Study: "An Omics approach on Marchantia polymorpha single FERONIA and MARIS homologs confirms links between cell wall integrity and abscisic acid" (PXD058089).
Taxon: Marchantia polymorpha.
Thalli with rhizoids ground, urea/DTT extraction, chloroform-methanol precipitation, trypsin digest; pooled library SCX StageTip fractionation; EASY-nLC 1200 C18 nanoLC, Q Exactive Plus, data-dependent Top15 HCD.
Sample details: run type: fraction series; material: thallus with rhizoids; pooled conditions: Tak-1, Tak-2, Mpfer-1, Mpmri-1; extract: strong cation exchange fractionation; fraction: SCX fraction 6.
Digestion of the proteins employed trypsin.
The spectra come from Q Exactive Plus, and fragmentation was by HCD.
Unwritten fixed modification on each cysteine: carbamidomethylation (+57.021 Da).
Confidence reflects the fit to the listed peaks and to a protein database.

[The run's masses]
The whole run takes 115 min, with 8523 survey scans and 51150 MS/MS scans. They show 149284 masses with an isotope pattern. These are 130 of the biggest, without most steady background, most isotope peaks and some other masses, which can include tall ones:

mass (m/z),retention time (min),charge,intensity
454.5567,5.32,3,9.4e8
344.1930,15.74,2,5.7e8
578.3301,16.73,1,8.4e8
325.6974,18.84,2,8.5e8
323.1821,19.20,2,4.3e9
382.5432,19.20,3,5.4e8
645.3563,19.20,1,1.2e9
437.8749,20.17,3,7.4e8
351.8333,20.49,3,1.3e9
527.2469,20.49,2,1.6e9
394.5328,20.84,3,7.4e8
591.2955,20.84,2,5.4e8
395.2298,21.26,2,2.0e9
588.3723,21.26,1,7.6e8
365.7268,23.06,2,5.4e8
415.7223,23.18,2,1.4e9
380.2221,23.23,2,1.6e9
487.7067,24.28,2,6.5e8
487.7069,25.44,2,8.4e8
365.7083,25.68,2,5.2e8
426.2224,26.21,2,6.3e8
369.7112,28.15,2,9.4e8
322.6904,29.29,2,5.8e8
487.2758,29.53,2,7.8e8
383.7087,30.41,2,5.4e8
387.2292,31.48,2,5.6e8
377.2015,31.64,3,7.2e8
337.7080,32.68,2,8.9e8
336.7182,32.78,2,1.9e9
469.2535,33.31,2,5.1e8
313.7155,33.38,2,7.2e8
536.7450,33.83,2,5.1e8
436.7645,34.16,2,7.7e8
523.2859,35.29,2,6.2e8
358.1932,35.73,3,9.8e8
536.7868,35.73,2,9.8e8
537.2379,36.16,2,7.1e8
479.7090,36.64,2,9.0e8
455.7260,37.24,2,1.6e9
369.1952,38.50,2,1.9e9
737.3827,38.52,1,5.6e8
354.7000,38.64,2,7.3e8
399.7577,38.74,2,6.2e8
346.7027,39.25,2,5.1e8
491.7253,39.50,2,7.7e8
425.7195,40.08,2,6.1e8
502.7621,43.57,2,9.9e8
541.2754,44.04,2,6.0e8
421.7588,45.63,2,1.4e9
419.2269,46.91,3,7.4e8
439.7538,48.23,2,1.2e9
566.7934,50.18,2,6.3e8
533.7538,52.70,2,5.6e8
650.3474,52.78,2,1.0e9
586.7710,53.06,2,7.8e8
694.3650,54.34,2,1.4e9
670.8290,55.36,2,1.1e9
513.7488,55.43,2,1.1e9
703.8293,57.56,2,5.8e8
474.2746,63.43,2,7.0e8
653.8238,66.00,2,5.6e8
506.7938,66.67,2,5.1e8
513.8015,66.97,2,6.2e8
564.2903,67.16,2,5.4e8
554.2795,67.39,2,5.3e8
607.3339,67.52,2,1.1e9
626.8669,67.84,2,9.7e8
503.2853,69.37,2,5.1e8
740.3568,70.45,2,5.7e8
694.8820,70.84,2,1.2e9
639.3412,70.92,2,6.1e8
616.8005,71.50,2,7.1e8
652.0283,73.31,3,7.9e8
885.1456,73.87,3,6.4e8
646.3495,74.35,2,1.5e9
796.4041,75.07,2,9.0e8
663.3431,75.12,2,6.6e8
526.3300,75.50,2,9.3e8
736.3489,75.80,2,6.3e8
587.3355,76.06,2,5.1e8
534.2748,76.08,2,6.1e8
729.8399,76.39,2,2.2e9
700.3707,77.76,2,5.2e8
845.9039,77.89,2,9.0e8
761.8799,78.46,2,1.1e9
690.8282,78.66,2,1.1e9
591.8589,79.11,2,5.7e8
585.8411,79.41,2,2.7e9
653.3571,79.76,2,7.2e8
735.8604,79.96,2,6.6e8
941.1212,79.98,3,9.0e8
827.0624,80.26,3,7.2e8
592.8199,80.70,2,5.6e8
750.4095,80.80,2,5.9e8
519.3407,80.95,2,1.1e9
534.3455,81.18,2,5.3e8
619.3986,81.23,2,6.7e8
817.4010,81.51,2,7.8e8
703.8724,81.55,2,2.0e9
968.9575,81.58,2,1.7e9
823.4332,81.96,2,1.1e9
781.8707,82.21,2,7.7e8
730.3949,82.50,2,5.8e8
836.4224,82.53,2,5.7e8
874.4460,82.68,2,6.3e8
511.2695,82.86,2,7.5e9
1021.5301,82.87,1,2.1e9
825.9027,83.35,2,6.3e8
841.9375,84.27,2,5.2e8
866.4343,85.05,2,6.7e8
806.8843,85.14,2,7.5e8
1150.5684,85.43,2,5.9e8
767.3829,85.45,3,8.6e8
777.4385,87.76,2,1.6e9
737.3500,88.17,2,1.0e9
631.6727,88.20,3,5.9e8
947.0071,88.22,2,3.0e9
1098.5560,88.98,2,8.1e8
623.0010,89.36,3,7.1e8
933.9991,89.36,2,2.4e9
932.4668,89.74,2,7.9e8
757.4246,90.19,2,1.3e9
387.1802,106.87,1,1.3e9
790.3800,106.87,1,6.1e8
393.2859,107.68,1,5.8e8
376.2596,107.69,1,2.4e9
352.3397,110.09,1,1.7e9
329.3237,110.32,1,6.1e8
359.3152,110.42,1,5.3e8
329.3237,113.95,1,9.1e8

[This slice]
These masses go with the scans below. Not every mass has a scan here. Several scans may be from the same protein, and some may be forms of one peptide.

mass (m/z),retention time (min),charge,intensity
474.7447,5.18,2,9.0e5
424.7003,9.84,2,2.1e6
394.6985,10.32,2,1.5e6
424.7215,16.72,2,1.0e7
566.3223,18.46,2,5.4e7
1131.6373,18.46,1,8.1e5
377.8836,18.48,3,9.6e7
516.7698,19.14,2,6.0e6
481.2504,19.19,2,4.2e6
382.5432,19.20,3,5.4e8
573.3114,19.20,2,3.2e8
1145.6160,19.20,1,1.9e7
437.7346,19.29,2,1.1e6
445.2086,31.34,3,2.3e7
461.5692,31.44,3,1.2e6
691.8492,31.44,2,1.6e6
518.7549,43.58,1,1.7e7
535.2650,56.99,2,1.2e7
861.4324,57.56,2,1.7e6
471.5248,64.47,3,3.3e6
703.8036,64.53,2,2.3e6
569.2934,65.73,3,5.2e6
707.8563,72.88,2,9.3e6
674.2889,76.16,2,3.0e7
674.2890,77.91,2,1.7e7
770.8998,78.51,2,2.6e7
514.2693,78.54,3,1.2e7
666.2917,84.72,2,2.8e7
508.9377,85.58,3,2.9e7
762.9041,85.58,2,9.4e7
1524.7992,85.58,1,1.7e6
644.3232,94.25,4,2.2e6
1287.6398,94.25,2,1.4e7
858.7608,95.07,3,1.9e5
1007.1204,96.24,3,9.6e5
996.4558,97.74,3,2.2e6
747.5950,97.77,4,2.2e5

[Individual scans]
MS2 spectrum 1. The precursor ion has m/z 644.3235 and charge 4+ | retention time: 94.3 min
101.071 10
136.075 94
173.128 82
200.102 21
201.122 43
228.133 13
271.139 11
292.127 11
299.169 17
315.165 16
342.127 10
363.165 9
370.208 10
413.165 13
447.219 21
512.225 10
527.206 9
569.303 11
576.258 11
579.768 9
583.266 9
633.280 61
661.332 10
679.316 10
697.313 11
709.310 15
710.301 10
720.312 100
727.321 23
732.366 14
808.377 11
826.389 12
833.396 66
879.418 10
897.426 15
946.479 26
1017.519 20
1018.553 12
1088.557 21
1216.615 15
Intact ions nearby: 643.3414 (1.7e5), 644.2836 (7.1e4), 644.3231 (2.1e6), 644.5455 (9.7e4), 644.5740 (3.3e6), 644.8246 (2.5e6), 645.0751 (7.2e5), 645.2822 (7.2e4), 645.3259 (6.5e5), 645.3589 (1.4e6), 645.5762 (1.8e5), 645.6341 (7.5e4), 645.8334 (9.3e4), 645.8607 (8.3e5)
Rank 1: SINPDEAVAYGAAVQAAILSGEGNEK - 99%
Fragment ions:
447.22,y4
576.26,y5
633.28,y6
720.31,y7
833.40,y8
946.48,y9
1017.52,y10
1088.56,y11
1216.62,y12
201.12,b2
315.17,b3
727.32,b7
826.39,b8
897.43,b9
709.31,b7-H2O
710.30,b7-NH3
808.38,b8-H2O
879.42,b9-H2O
173.13,a2
200.10,int. QA
228.13,int. IN
271.14,int. QAA
292.13,int. AYG
299.17,int. AVQ
342.13,int. PDE
363.17,int. AYGA
370.21,int. AAVQ
413.17,int. PDEA
583.27,int. PDEAVA
101.07,imm Q
136.08,imm Y

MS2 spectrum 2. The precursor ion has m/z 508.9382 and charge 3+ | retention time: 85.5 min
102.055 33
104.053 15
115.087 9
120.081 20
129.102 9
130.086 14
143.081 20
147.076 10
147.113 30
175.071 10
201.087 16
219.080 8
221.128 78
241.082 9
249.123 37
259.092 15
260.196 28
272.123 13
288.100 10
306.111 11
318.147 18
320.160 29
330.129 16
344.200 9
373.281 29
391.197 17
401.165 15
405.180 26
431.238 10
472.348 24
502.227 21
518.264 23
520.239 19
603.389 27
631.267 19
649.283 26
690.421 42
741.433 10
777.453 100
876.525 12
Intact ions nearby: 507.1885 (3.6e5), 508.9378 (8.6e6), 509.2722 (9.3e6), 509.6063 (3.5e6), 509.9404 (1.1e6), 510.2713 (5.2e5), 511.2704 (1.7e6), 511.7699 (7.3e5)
Rank 1: TFAAEEVSSMVLIK - 99%
Fragment ions:
147.11,y1
260.20,y2
373.28,y3
472.35,y4
603.39,y5
690.42,y6
777.45,y7
876.53,y8
249.12,b2
320.16,b3
391.20,b4
520.24,b5
649.28,b6
129.10,y1-H2O
130.09,y1-NH3
502.23,b5-H2O
631.27,b6-H2O
221.13,a2
115.09,int. AA-CO
143.08,int. AA
147.08,int. SS-CO
175.07,int. SS
201.09,int. AE
219.08,int. SM
241.08,int. EE-H2O
259.09,int. EE
272.12,int. AAE
288.10,int. SSM-H2O
306.11,int. SSM
318.15,int. SMV
330.13,int. AEE
344.20,int. MVL
401.17,int. AAEE
405.18,int. VSSM
102.06,imm E
104.05,imm M
120.08,imm F

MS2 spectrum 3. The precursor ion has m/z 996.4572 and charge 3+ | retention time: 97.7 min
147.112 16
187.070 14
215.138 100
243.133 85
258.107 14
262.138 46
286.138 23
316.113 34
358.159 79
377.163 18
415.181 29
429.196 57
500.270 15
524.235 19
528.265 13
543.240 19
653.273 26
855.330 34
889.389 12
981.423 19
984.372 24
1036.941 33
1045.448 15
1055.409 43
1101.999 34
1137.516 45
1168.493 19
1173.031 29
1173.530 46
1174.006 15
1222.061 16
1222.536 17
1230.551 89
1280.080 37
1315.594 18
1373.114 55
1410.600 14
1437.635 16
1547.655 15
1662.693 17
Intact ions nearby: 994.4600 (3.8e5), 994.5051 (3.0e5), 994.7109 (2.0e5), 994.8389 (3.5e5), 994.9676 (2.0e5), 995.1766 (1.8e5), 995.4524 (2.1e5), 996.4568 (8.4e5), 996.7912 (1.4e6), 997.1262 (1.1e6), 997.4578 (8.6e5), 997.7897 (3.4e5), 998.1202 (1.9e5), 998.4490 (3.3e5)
Rank 1: IEDAVDAAIQWLDHNQLAESDEFDDK - 99%
Fragment ions:
147.11,y1
262.14,y2
377.16,y3
524.24,y4
653.27,y5
855.33,y7
984.37,y8
1055.41,y9
1168.49,y10
1410.60,y12
1547.66,y13
1662.69,y14
981.42,y16^2+
1045.45,y17^2+
1102.00,y18^2+
1137.52,y19^2+
1173.03,y20^2+
1230.55,y21^2+
1280.08,y22^2+
1315.59,y23^2+
1373.11,y24^2+
1437.64,y25^2+
243.13,b2
358.16,b3
429.20,b4
528.27,b5
1036.94,y17-NH3^2+
215.14,a2
500.27,a5
187.07,int. DA
258.11,int. DAA
286.14,int. DAV
316.11,int. EDA
415.18,int. EDAV
1173.53,y20^2+ isotope

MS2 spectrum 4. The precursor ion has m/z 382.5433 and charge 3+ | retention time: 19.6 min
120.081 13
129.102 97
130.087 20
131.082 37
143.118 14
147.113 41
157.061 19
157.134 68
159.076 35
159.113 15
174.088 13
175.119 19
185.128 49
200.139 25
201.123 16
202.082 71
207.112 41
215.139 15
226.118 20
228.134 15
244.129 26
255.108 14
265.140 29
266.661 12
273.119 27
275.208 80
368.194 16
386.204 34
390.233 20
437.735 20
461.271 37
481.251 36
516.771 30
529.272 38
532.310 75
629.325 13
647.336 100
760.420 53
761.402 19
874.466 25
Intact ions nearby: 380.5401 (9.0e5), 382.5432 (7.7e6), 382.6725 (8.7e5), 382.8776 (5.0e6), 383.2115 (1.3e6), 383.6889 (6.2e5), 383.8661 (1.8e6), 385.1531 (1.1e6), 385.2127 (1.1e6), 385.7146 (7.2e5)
Rank 1: IASNLDAADKK - 99%
Fragment ions:
147.11,y1
275.21,y2
390.23,y3
461.27,y4
532.31,y5
266.66,y5^2+
647.34,y6
760.42,y7
874.47,y8
437.74,y8^2+
481.25,y9^2+
516.77,y10^2+
185.13,b2
386.20,b4
129.10,y1-H2O
130.09,y1-NH3
629.33,y6-H2O
368.19,b4-H2O
157.13,a2
131.08,int. AS-CO
159.08,int. AS
174.09,int. SN-CO
200.14,int. NL-CO
202.08,int. SN
228.13,int. NL
244.13,int. DK
255.11,int. ASN-H2O
273.12,int. ASN

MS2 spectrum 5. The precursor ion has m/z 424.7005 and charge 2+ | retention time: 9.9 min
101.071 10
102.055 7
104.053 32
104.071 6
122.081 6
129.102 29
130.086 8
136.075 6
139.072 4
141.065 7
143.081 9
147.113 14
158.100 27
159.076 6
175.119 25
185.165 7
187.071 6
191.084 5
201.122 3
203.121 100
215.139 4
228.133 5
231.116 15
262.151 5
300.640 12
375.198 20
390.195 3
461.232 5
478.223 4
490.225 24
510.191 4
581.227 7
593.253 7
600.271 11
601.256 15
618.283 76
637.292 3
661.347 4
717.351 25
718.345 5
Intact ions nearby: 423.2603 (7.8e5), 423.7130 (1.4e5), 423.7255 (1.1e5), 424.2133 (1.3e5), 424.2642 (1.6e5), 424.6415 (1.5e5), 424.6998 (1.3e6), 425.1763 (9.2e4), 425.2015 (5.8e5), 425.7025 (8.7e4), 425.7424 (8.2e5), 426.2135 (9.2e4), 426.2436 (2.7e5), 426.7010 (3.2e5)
Rank 1: MVQDAER - 99%
Fragment ions:
175.12,y1
375.20,y3
490.23,y4
618.28,y5
717.35,y6
231.12,b2
600.27,y5-H2O
601.26,y5-NH3
300.64,y5-H2O^2+
203.12,a2
159.08,int. DA-CO
187.07,int. DA
228.13,int. VQ
101.07,imm Q
102.06,imm E
104.05,imm M

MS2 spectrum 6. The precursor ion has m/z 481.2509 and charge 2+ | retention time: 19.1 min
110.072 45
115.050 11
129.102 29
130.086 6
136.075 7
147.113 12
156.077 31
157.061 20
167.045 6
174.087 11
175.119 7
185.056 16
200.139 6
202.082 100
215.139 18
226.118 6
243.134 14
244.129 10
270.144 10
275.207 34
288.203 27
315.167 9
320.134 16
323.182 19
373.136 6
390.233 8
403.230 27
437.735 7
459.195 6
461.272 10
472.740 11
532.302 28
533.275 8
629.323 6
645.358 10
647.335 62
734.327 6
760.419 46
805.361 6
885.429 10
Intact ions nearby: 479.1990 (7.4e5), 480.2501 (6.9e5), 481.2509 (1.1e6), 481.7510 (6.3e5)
Against scan 4, this peptide measures about 184.12 Da lighter. The two peak together, so the shorter may have broken off the longer in the ion source. The peaks in common include that scan's y1, y2, y3, y4, y6, y7 and y8^2+. Moved by the same mass: that scan's b4 to 202.08 (b2 here).
Rank 1: SNLDAADKK - 99%
Fragment ions:
147.11,y1
275.21,y2
390.23,y3
461.27,y4
647.34,y6
760.42,y7
437.74,y8^2+
202.08,b2
315.17,b3
129.10,y1-H2O
130.09,y1-NH3
629.32,y6-H2O
185.06,b2-NH3
174.09,a2
472.74,prec-NH3^2+
244.13,int. DK
373.14,int. DAAD

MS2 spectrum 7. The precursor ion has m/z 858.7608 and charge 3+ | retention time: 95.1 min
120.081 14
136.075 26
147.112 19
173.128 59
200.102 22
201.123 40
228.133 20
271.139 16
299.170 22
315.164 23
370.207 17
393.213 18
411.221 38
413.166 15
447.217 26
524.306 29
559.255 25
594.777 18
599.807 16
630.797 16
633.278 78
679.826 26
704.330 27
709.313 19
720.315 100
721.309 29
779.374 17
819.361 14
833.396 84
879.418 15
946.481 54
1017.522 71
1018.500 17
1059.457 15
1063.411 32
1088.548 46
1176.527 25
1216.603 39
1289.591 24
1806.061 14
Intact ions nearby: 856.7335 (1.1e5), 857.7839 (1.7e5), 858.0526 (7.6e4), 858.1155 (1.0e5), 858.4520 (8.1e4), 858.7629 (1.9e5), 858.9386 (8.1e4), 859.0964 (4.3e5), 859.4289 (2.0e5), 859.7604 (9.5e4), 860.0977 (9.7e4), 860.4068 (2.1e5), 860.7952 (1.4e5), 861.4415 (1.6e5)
The same neutral mass as scan 1, in a different charge state. Shared peaks include scan 1's y4, y6, y7, y8, y9, y10, y11 and y12.
Rank 1: SINPDEAVAYGAAVQAAILSGEGNEK - 90%
Fragment ions:
147.11,y1
447.22,y4
633.28,y6
720.32,y7
833.40,y8
946.48,y9
1017.52,y10
1088.55,y11
1216.60,y12
201.12,b2
315.16,b3
599.81,y12-H2O^2+
709.31,b7-H2O
879.42,b9-H2O
173.13,a2
200.10,int. QA
228.13,int. IN
271.14,int. QAA
299.17,int. AVQ
370.21,int. AAVQ
413.17,int. PDEA
136.08,imm Y

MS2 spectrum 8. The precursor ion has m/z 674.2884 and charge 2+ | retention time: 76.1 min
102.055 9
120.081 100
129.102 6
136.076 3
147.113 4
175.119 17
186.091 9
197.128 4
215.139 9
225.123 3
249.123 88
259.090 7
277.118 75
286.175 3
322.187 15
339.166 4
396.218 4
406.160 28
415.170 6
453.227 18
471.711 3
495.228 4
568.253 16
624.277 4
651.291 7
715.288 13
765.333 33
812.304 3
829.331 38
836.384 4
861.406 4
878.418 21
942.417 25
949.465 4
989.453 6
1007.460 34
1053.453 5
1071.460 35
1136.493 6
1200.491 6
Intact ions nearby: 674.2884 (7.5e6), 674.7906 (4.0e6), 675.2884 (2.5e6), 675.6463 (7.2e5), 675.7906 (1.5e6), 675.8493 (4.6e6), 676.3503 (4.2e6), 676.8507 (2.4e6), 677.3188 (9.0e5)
Rank 1: FEELNM[+15.9949]DMFR - 99%
Fragment ions:
175.12,y1
322.19,y2
453.23,y3
568.25,y4
715.29,y5
829.33,y6
415.17,y6^2+
942.42,y7
471.71,y7^2+
1071.46,y8
1200.49,y9
277.12,b2
406.16,b3
651.29,y5-CH4SO
765.33,y6-CH4SO
812.30,y6-NH3
878.42,y7-CH4SO
1007.46,y8-CH4SO
1053.45,y8-H2O
249.12,a2
259.09,int. EE
102.06,imm E
120.08,imm F

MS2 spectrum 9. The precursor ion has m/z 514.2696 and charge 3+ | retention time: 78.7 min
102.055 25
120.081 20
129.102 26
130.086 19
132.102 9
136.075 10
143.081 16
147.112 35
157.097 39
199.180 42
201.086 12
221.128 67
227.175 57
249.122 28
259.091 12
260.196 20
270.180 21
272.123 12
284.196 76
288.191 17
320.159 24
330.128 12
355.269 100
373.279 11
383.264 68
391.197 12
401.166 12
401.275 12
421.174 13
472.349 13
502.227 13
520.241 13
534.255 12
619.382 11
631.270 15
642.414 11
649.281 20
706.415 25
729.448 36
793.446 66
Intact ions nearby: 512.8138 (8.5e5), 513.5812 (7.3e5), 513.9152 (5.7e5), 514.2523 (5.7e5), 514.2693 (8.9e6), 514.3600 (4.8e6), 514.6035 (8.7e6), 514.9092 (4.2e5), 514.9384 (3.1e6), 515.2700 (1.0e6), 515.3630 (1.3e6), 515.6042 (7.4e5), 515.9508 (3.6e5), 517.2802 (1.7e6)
Compared with scan 2, this peptide measures about 15.99 Da heavier. Shared peaks include that scan's b3, b4, b5, b6, y1, y2, y3 and y4. Moved by the same mass: scan 2's y5 to 619.38, y6 to 706.42, y7 to 793.45.
Rank 1: TFAAEEVSSM[+15.9949]VLIK - 99%
Fragment ions:
147.11,y1
260.20,y2
373.28,y3
472.35,y4
619.38,y5
706.42,y6
793.45,y7
249.12,b2
320.16,b3
391.20,b4
520.24,b5
649.28,b6
129.10,y1-H2O
130.09,y1-NH3
355.27,y3-H2O
642.41,y6-CH4SO
729.45,y7-CH4SO
502.23,b5-H2O
631.27,b6-H2O
221.13,a2
272.12,int. AAE
330.13,int. AEE
401.17,int. AAEE
421.17,int. VSSM[+15.9949]
102.06,imm E
120.08,imm F

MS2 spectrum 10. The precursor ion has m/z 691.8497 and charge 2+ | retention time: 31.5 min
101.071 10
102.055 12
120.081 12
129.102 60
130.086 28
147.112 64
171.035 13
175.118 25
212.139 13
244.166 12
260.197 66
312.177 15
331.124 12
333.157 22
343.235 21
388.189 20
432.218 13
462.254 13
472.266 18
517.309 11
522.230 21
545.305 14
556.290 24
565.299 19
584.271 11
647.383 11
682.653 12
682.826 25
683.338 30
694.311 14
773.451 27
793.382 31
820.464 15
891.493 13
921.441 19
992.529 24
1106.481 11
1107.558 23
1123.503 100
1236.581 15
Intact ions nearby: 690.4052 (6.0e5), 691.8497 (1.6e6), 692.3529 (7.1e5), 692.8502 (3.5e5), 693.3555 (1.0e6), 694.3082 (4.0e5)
Rank 1: RYSDATVQSDIK - 99%
Fragment ions:
147.11,y1
260.20,y2
462.25,y4
522.23,b4
694.31,b6
793.38,b7
921.44,b8
1123.50,b10
1236.58,b11
129.10,y1-H2O
130.09,y1-NH3
388.19,b7-H2O^2+
1106.48,b10-NH3
683.34,prec-NH3^2+
331.12,int. QSD
101.07,imm Q

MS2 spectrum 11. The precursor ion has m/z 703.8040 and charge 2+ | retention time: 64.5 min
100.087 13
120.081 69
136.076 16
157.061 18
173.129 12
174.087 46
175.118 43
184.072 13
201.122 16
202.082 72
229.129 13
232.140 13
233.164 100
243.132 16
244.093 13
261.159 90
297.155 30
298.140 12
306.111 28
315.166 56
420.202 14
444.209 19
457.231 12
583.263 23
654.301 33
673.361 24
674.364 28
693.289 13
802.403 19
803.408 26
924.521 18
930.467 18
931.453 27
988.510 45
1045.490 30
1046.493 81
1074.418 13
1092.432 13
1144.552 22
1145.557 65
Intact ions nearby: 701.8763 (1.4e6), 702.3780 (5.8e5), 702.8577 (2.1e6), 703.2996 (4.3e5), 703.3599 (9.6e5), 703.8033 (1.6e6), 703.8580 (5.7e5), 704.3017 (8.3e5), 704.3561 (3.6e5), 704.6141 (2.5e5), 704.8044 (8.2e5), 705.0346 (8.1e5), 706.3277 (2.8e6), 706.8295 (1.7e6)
Rank 1: no reliable match

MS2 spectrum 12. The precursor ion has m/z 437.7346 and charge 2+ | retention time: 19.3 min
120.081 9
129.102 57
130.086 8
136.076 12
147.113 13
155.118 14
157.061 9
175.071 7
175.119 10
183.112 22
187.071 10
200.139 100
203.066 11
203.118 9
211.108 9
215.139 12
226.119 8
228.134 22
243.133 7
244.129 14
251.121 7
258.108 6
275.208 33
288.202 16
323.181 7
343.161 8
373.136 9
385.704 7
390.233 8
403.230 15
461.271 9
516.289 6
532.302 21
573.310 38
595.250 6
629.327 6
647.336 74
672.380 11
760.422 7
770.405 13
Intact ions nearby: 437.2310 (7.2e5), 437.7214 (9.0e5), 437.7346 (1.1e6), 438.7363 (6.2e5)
Compared with scan 6, the neutral mass is about 87.03 Da lighter. Recurring here: that scan's y1, y2, y3, y4, y6 and y7. Shifted by that mass: that scan's b3 to 228.13 (b2 here).
Rank 1: NLDAADKK - 99%
Fragment ions:
147.11,y1
275.21,y2
390.23,y3
461.27,y4
647.34,y6
760.42,y7
228.13,b2
343.16,b3
129.10,y1-H2O
130.09,y1-NH3
629.33,y6-H2O
211.11,b2-NH3
200.14,a2
187.07,int. DA
244.13,int. DK
258.11,int. DAA
373.14,int. DAAD

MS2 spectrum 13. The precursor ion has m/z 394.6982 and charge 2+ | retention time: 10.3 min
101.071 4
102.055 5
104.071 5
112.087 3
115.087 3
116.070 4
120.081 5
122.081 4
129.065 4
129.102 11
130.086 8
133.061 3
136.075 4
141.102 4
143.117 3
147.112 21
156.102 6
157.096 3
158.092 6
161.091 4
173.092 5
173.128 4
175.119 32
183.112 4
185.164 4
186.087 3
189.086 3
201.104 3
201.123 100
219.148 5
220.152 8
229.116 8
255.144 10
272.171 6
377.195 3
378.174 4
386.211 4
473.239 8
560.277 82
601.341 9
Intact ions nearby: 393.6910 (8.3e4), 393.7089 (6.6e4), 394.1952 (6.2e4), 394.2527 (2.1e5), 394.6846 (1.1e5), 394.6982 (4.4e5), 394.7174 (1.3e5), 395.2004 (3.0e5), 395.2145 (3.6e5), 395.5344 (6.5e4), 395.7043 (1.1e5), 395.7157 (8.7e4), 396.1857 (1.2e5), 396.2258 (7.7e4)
Rank 1: DISSNPR - 98%
Fragment ions:
175.12,y1
272.17,y2
386.21,y3
473.24,y4
560.28,y5
229.12,b2
158.09,y1-NH3
255.14,y2-NH3
201.12,a2
112.09,imm R-NH3

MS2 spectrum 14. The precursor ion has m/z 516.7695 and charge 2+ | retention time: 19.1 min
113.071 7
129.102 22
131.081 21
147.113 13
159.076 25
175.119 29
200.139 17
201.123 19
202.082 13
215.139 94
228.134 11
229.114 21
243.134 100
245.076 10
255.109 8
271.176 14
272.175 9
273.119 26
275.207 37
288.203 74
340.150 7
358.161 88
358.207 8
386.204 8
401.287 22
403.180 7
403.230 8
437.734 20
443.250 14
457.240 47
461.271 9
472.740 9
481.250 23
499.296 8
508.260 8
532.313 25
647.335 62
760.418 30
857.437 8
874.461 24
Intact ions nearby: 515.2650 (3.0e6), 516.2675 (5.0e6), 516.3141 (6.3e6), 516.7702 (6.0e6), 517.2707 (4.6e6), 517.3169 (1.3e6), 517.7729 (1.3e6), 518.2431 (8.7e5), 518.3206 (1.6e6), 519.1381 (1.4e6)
Against scan 6, the neutral mass is about 71.04 Da heavier. Recurring here: scan 6's y1, y2, y4, y6, y7 and y8^2+. Shifted by that mass: that scan's b2 to 273.12 (b3 here), b3 to 386.20 (b4 here).
Rank 1: ASNLDAADKK - 99%
Fragment ions:
147.11,y1
275.21,y2
461.27,y4
532.31,y5
647.34,y6
760.42,y7
874.46,y8
437.73,y8^2+
481.25,y9^2+
159.08,b2
273.12,b3
386.20,b4
129.10,y1-H2O
857.44,y8-NH3
472.74,y9-NH3^2+
255.11,b3-H2O
131.08,a2
358.21,a4
508.26,prec-NH3^2+

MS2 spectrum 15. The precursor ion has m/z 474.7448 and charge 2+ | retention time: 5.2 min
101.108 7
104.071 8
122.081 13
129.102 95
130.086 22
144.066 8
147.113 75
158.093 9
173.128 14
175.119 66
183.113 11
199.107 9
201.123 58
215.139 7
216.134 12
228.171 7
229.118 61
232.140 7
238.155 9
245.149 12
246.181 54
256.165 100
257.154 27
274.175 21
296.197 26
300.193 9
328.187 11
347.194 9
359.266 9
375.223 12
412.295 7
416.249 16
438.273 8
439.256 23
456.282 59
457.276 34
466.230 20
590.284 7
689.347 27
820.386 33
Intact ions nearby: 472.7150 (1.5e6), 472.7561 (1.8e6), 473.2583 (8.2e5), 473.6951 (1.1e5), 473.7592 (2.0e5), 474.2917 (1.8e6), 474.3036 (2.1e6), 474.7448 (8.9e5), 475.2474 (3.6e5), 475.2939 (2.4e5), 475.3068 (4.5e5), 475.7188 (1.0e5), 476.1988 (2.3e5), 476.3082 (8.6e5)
Rank 1: KMVQDAEK - 98%
Fragment ions:
147.11,y1
347.19,y3
590.28,y5
689.35,y6
820.39,y7
129.10,y1-H2O
130.09,y1-NH3
101.11,a1
466.23,prec-NH3^2+

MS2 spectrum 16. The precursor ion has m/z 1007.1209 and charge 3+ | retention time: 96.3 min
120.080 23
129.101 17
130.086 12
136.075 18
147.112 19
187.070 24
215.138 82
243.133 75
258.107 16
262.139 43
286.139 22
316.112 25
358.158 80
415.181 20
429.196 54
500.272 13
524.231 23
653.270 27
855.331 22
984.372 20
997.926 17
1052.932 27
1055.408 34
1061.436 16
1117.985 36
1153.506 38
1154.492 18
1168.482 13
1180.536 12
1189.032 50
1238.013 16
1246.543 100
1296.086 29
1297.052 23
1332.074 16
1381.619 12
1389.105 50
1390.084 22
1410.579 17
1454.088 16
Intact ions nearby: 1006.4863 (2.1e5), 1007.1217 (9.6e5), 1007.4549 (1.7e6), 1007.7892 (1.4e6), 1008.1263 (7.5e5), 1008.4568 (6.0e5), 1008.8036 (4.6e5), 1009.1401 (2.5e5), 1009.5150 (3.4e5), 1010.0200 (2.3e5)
Relative to scan 3, this peptide measures about 31.99 Da heavier. The peaks in common include scan 3's y2, y4, y5, y7, y8, y9, y10 and y12. Shifted by that mass, divided by the ion's charge: that scan's y17^2+ to 1061.44, y18^2+ to 1117.99, y19^2+ to 1153.51, y20^2+ to 1189.03, y21^2+ to 1246.54.
Rank 1: IEDAVDAAIQW[+31.9898]LDHNQLAESDEFDDK - 80%
Fragment ions:
147.11,y1
262.14,y2
524.23,y4
653.27,y5
855.33,y7
984.37,y8
1055.41,y9
1168.48,y10
1410.58,y12
1061.44,y17^2+
1117.99,y18^2+
1153.51,y19^2+
1189.03,y20^2+
1246.54,y21^2+
1296.09,y22^2+
1389.11,y24^2+
243.13,b2
358.16,b3
429.20,b4
129.10,y1-H2O
130.09,y1-NH3
1052.93,y17-NH3^2+
1238.01,y21-NH3^2+
215.14,a2
187.07,int. DA
258.11,int. DAA
286.14,int. DAV
316.11,int. EDA
415.18,int. EDAV
120.08,imm F

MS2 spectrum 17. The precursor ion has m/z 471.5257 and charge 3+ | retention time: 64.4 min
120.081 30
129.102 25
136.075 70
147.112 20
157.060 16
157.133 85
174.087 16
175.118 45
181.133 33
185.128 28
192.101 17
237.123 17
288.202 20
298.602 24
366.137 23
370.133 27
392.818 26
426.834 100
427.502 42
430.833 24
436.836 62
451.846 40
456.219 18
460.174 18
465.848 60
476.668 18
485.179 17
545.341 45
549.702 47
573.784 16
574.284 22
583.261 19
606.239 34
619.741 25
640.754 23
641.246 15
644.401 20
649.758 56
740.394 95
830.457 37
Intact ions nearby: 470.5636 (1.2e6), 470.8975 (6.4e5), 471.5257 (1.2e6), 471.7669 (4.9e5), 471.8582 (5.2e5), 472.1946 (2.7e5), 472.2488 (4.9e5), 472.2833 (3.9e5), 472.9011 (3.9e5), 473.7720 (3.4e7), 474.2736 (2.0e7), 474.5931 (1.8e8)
Rank 1: NSLENYAYNMR and a potassium ion in place of a proton (+37.956 Da), position not fixed by the fragments - 90%
Fragment ions:
175.12,y1
583.26,y4
549.70,y8^2+
606.24,y9^2+
649.76,y10^2+
640.75,y10-H2O^2+
641.25,y10-NH3^2+
174.09,a2
465.85,prec-NH3^3+
136.08,imm Y

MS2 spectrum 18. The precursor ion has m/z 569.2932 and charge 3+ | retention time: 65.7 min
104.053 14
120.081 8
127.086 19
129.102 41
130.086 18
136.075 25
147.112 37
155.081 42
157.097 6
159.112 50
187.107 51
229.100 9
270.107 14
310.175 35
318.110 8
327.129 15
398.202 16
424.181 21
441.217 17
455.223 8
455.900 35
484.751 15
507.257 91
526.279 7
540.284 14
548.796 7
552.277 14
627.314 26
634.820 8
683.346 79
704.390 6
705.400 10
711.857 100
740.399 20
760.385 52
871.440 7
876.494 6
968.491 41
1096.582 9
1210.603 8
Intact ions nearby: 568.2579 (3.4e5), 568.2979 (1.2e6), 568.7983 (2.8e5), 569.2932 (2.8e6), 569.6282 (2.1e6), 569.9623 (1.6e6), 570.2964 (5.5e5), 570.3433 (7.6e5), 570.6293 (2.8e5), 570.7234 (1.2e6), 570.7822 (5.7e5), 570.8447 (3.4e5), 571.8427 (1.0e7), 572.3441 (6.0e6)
Rank 1: VSPGPGDKPMISVMYK - 99%
Fragment ions:
147.11,y1
310.18,y2
441.22,y3
540.28,y4
627.31,y5
740.40,y6
871.44,y7
968.49,y8
484.75,y8^2+
1096.58,y9
548.80,y9^2+
634.82,y11^2+
683.35,y12^2+
711.86,y13^2+
760.39,y14^2+
507.26,y14^3+
187.11,b2
129.10,y1-H2O
130.09,y1-NH3
159.11,a2
127.09,int. PG-CO
155.08,int. PG
229.10,int. PM
270.11,int. PGD
327.13,int. GPGD
398.20,int. PGDK
424.18,int. PGPGD
552.28,int. PGPGDK
104.05,imm M
136.08,imm Y

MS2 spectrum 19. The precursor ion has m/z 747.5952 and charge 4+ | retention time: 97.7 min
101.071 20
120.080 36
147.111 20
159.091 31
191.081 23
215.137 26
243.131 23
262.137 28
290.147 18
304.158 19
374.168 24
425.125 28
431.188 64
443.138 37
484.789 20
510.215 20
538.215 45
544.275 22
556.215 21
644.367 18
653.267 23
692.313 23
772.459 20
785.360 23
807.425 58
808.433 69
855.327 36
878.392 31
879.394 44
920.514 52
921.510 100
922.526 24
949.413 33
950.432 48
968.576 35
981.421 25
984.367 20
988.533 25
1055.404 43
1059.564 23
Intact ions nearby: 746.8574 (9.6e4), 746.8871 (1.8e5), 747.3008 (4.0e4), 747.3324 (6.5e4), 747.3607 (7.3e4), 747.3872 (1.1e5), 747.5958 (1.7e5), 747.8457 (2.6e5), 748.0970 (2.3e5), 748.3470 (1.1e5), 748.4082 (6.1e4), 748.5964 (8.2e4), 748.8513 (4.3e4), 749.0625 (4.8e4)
Same neutral mass as scan 3, in a different charge state and at about the same time. The peaks in common include scan 3's b2, y1, y2, y5, y7, y8, y9 and y16^2+.
Rank 1: IEDAVDAAIQWLDHNQLAESDEFDDK - 90%
Fragment ions:
147.11,y1
262.14,y2
653.27,y5
855.33,y7
984.37,y8
1055.40,y9
981.42,y16^2+
243.13,b2
785.36,b8
215.14,a2
101.07,imm Q
120.08,imm F
159.09,imm W

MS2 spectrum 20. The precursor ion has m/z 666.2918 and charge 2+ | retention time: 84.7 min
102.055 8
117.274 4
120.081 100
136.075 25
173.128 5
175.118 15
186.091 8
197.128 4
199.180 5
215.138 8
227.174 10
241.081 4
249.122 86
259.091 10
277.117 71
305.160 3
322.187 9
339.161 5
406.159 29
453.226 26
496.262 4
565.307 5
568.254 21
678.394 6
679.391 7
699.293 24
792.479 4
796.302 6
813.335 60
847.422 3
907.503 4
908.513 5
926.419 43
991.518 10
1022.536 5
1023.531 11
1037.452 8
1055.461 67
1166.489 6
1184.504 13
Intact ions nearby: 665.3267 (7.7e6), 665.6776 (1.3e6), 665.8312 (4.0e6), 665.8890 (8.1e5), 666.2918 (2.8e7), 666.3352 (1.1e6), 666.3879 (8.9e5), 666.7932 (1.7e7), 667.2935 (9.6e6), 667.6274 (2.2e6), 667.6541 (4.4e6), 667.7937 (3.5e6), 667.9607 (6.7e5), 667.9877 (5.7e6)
Relative to scan 8, this peptide measures about 15.99 Da lighter. The peaks in common include scan 8's b2, b3, y1, y2, y3 and y4. Moved by the same mass: that scan's y5 to 699.29, y6 to 813.34, y7 to 926.42, y8 to 1055.46, y9 to 1184.50.
Rank 1: FEELNMDMFR - 99%
Fragment ions:
175.12,y1
322.19,y2
453.23,y3
568.25,y4
699.29,y5
813.34,y6
926.42,y7
1055.46,y8
1184.50,y9
277.12,b2
406.16,b3
305.16,y2-NH3
796.30,y6-NH3
1037.45,y8-H2O
1166.49,y9-H2O
249.12,a2
241.08,int. EE-H2O
259.09,int. EE
102.06,imm E
120.08,imm F

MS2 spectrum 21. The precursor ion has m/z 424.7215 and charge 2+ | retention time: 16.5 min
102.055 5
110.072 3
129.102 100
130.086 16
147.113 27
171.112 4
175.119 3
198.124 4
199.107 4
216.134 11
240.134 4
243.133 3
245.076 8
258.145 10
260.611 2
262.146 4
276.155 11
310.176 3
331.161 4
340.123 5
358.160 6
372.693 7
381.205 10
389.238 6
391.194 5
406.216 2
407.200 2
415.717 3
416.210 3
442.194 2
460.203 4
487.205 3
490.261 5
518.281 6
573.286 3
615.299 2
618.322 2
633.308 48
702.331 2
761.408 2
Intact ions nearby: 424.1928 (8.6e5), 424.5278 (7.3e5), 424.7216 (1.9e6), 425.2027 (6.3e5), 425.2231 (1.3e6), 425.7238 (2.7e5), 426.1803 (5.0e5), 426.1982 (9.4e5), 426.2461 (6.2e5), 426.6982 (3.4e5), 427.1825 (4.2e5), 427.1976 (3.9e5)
Rank 1: SKDEIEK - 99%
Fragment ions:
147.11,y1
276.16,y2
389.24,y3
518.28,y4
633.31,y5
761.41,y6
381.21,y6^2+
216.13,b2
331.16,b3
460.20,b4
573.29,b5
702.33,b6
129.10,y1-H2O
130.09,y1-NH3
258.15,y2-H2O
615.30,y5-H2O
372.69,y6-NH3^2+
198.12,b2-H2O
199.11,b2-NH3
442.19,b4-H2O
415.72,prec-H2O^2+
416.21,prec-NH3^2+
243.13,int. EI
245.08,int. DE
358.16,int. DEI
487.21,int. DEIE
102.06,imm E

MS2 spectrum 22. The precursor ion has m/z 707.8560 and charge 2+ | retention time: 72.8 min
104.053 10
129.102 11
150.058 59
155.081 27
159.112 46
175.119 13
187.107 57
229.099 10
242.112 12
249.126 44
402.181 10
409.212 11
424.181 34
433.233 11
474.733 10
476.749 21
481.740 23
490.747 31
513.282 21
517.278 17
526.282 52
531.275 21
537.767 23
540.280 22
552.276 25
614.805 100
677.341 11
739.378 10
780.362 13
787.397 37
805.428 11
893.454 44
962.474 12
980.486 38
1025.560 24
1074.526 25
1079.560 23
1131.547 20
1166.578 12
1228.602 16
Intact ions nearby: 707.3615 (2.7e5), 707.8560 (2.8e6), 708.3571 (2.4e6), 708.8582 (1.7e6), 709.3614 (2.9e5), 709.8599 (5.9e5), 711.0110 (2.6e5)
Compared with scan 18, the neutral mass is about 291.16 Da lighter. The peaks in common include scan 18's b2. Shifted by that mass, divided by the ion's charge: scan 18's y3 to 150.06 (y1 here), y4 to 249.13 (y2 here), y9 to 805.43 (y7 here), y12^2+ to 537.77 (y10^2+ here), y14^2+ to 614.81 (y12^2+ here).
Rank 1: VSPGPGDKPMISVM - 99%
Fragment ions:
150.06,y1
249.13,y2
805.43,y7
1074.53,y10
537.77,y10^2+
1131.55,y11
1228.60,y12
614.81,y12^2+
187.11,b2
1079.56,b11
540.28,b11^2+
1166.58,b12
409.21,b9-H2O^2+
474.73,b10-H2O^2+
531.28,b11-H2O^2+
159.11,a2
155.08,int. PG
229.10,int. PM
242.11,int. SPG
424.18,int. PGPGD
552.28,int. PGPGDK
104.05,imm M

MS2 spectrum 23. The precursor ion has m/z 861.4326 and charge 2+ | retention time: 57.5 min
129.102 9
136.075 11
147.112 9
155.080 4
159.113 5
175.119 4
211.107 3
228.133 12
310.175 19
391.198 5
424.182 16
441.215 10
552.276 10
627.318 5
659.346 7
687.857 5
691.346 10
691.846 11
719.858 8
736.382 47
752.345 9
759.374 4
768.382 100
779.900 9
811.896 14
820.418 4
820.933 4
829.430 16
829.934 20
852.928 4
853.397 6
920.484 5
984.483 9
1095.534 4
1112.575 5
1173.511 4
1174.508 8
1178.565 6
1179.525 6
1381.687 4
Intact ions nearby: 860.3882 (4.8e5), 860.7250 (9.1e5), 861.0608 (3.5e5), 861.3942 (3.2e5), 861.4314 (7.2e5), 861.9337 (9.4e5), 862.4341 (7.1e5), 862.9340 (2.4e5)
Relative to scan 18, the neutral mass is about 15.99 Da heavier. Recurring here: that scan's y1, y2, y3 and y5. Shifted by that mass, divided by the ion's charge: that scan's y8 to 984.48, y9 to 1112.58, y12^2+ to 691.35, y13^2+ to 719.86, y14^2+ to 768.38.
Rank 1: VSPGPGDKPM[+15.9949]ISVMYK - 99%
Fragment ions:
147.11,y1
310.18,y2
441.22,y3
627.32,y5
984.48,y8
1112.58,y9
1381.69,y12
691.35,y12^2+
719.86,y13^2+
768.38,y14^2+
811.90,y15^2+
1095.53,b11
129.10,y1-H2O
424.18,y3-NH3
920.48,y8-CH4SO
659.35,y12-CH4SO^2+
687.86,y13-CH4SO^2+
736.38,y14-CH4SO^2+
759.37,y14-H2O^2+
779.90,y15-CH4SO^2+
159.11,a2
829.43,prec-CH4SO^2+
852.93,prec-NH3^2+
155.08,int. PG
552.28,int. PGPGDK
136.08,imm Y
691.85,y12^2+ isotope
829.93,prec-CH4SO^2+ isotope

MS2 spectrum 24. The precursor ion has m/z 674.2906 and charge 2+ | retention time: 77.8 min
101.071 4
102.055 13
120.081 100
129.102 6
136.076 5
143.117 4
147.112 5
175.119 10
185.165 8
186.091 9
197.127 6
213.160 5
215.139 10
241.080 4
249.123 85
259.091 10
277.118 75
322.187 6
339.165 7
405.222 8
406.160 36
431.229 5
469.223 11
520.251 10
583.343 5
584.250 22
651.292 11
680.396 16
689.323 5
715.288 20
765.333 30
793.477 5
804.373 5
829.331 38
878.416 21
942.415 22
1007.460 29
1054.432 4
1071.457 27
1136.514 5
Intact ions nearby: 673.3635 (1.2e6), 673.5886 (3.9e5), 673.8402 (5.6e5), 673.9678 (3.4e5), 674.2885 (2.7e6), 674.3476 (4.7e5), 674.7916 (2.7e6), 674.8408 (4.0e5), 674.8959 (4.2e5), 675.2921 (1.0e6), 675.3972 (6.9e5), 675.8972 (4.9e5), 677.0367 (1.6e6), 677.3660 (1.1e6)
The same precursor as scan 8, but 2 min later. A modification may sit on another residue here, which would move the fragments between the two sites. Shared peaks include scan 8's b2, b3, y1, y2, y5, y6, y7 and y8.
Rank 1: FEELNMDM[+15.9949]FR - 99%
Fragment ions:
175.12,y1
322.19,y2
469.22,y3
584.25,y4
715.29,y5
829.33,y6
942.42,y7
1071.46,y8
277.12,b2
406.16,b3
405.22,y3-CH4SO
520.25,y4-CH4SO
651.29,y5-CH4SO
765.33,y6-CH4SO
878.42,y7-CH4SO
1007.46,y8-CH4SO
1054.43,y8-NH3
249.12,a2
241.08,int. EE-H2O
259.09,int. EE
102.06,imm E
120.08,imm F

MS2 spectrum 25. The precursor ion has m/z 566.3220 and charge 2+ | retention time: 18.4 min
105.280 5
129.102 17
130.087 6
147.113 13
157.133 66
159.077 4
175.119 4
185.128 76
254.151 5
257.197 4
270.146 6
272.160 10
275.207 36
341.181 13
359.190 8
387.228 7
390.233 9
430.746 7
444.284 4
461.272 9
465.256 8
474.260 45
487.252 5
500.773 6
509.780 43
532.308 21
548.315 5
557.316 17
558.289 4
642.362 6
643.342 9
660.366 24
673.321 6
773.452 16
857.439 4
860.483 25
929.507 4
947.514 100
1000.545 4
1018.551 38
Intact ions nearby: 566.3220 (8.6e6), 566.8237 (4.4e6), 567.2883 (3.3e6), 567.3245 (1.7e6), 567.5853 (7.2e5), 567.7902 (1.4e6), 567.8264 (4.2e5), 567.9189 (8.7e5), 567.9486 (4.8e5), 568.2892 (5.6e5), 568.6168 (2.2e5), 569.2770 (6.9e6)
Rank 1: IASSLQAADKK - 99%
Fragment ions:
147.11,y1
275.21,y2
390.23,y3
461.27,y4
532.31,y5
660.37,y6
773.45,y7
387.23,y7^2+
860.48,y8
430.75,y8^2+
947.51,y9
474.26,y9^2+
1018.55,y10
509.78,y10^2+
185.13,b2
272.16,b3
359.19,b4
857.44,b9
129.10,y1-H2O
130.09,y1-NH3
257.20,y2-H2O
642.36,y6-H2O
643.34,y6-NH3
929.51,y9-H2O
465.26,y9-H2O^2+
1000.55,y10-H2O
500.77,y10-H2O^2+
254.15,b3-H2O
341.18,b4-H2O
157.13,a2
557.32,prec-H2O^2+
159.08,int. AS

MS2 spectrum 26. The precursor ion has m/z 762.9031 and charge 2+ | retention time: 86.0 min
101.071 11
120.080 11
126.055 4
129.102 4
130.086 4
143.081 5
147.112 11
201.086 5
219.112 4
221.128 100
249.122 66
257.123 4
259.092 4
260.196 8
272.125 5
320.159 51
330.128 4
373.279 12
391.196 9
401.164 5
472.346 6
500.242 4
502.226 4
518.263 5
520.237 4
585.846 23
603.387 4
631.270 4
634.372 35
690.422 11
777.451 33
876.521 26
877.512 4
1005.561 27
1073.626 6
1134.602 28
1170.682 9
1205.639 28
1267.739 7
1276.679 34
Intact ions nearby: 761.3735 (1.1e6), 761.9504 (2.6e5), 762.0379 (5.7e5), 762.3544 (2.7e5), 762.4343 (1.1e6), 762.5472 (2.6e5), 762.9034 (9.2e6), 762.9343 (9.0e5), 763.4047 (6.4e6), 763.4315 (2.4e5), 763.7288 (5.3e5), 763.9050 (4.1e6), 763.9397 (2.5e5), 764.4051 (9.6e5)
Same neutral mass as scan 2, at another charge and at about the same time. The peaks in common include scan 2's y1, y2, y3, y4, y5, y6, y7 and y8.
Rank 1: TFAAEEVSSMVLIK - 99%
Fragment ions:
147.11,y1
260.20,y2
373.28,y3
472.35,y4
603.39,y5
690.42,y6
777.45,y7
876.52,y8
1005.56,y9
1134.60,y10
1205.64,y11
1276.68,y12
249.12,b2
320.16,b3
391.20,b4
520.24,b5
129.10,y1-H2O
130.09,y1-NH3
502.23,b5-H2O
631.27,b6-H2O
221.13,a2
143.08,int. AA
201.09,int. AE
219.11,int. FA
259.09,int. EE
272.13,int. AAE
330.13,int. AEE
401.16,int. AAEE
120.08,imm F
Likely also present: AGQPPPLTIVFVER [z=2] - b3 257.12, y9 1073.63, y10 1170.68, y11 1267.74

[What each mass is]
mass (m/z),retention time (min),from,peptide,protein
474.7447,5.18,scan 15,KMVQDAEK,Uncharacterized protein (A0A176VKF2)
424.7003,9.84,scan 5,MVQDAER,a variant or close relative of Uncharacterized protein (A0A176VKF2)
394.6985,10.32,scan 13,DISSNPR,Uncharacterized protein (A0A176VKF2)
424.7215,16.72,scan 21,SKDEIEK,Uncharacterized protein (A0A176VKF2)
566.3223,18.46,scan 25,IASSLQAADKK,a variant or close relative of Uncharacterized protein (A0A176VKF2)
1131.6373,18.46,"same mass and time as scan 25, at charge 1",IASSLQAADKK,a variant or close relative of Uncharacterized protein (A0A176VKF2)
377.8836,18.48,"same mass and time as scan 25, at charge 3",IASSLQAADKK,a variant or close relative of Uncharacterized protein (A0A176VKF2)
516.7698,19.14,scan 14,ASNLDAADKK,Uncharacterized protein (A0A176VKF2)
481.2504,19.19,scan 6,SNLDAADKK,Uncharacterized protein (A0A176VKF2)
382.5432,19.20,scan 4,IASNLDAADKK,Uncharacterized protein (A0A176VKF2)
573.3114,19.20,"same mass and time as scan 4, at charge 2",IASNLDAADKK,Uncharacterized protein (A0A176VKF2)
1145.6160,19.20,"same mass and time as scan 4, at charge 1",IASNLDAADKK,Uncharacterized protein (A0A176VKF2)
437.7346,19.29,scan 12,NLDAADKK,Uncharacterized protein (A0A176VKF2)
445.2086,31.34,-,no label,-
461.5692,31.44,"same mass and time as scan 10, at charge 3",RYSDATVQSDIK,a variant or close relative of Uncharacterized protein (A0A176VKF2)
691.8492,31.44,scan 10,RYSDATVQSDIK,a variant or close relative of Uncharacterized protein (A0A176VKF2)
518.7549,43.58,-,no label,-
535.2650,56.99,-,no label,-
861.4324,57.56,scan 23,VSPGPGDKPM[+15.9949]ISVMYK,Uncharacterized protein (A0A176VKF2)
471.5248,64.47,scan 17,"NSLENYAYNMR and a potassium ion in place of a proton (+37.956 Da), position not fixed by the fragments",Uncharacterized protein (A0A176VKF2)
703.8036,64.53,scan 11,no label,-
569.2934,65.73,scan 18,VSPGPGDKPMISVMYK,Uncharacterized protein (A0A176VKF2)
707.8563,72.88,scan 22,VSPGPGDKPMISVM,Uncharacterized protein (A0A176VKF2)
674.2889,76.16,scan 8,FEELNM[+15.9949]DMFR,Uncharacterized protein (A0A176VKF2)
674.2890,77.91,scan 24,FEELNMDM[+15.9949]FR,Uncharacterized protein (A0A176VKF2)
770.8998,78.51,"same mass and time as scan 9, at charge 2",TFAAEEVSSM[+15.9949]VLIK,Uncharacterized protein (A0A176VKF2)
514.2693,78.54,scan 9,TFAAEEVSSM[+15.9949]VLIK,Uncharacterized protein (A0A176VKF2)
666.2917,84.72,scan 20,FEELNMDMFR,Uncharacterized protein (A0A176VKF2)
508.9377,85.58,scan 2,TFAAEEVSSMVLIK,Uncharacterized protein (A0A176VKF2)
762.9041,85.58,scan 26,TFAAEEVSSMVLIK,Uncharacterized protein (A0A176VKF2)
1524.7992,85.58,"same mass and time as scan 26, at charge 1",TFAAEEVSSMVLIK,Uncharacterized protein (A0A176VKF2)
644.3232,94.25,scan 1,SINPDEAVAYGAAVQAAILSGEGNEK,Uncharacterized protein (A0A176VKF2)
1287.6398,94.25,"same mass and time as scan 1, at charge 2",SINPDEAVAYGAAVQAAILSGEGNEK,Uncharacterized protein (A0A176VKF2)
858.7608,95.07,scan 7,SINPDEAVAYGAAVQAAILSGEGNEK,Uncharacterized protein (A0A176VKF2)
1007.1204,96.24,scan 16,IEDAVDAAIQW[+31.9898]LDHNQLAESDEFDDK (uncertain),"Uncharacterized protein (A0A176VKF2), if the peptide is right"
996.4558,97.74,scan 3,IEDAVDAAIQWLDHNQLAESDEFDDK,Uncharacterized protein (A0A176VKF2)
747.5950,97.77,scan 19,IEDAVDAAIQWLDHNQLAESDEFDDK,Uncharacterized protein (A0A176VKF2)

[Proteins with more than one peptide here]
- Scans 1, 2, 3, 4, 5, 6, 7, 8, 9, 10, 12, 13, 14, 15, 17, 18, 19, 20, 21, 22, 23, 24, 25 and 26: 17 peptides of Uncharacterized protein (AXG93_3506s1130, A0A176VKF2) or of its close relatives. Scan 16 may belong here too.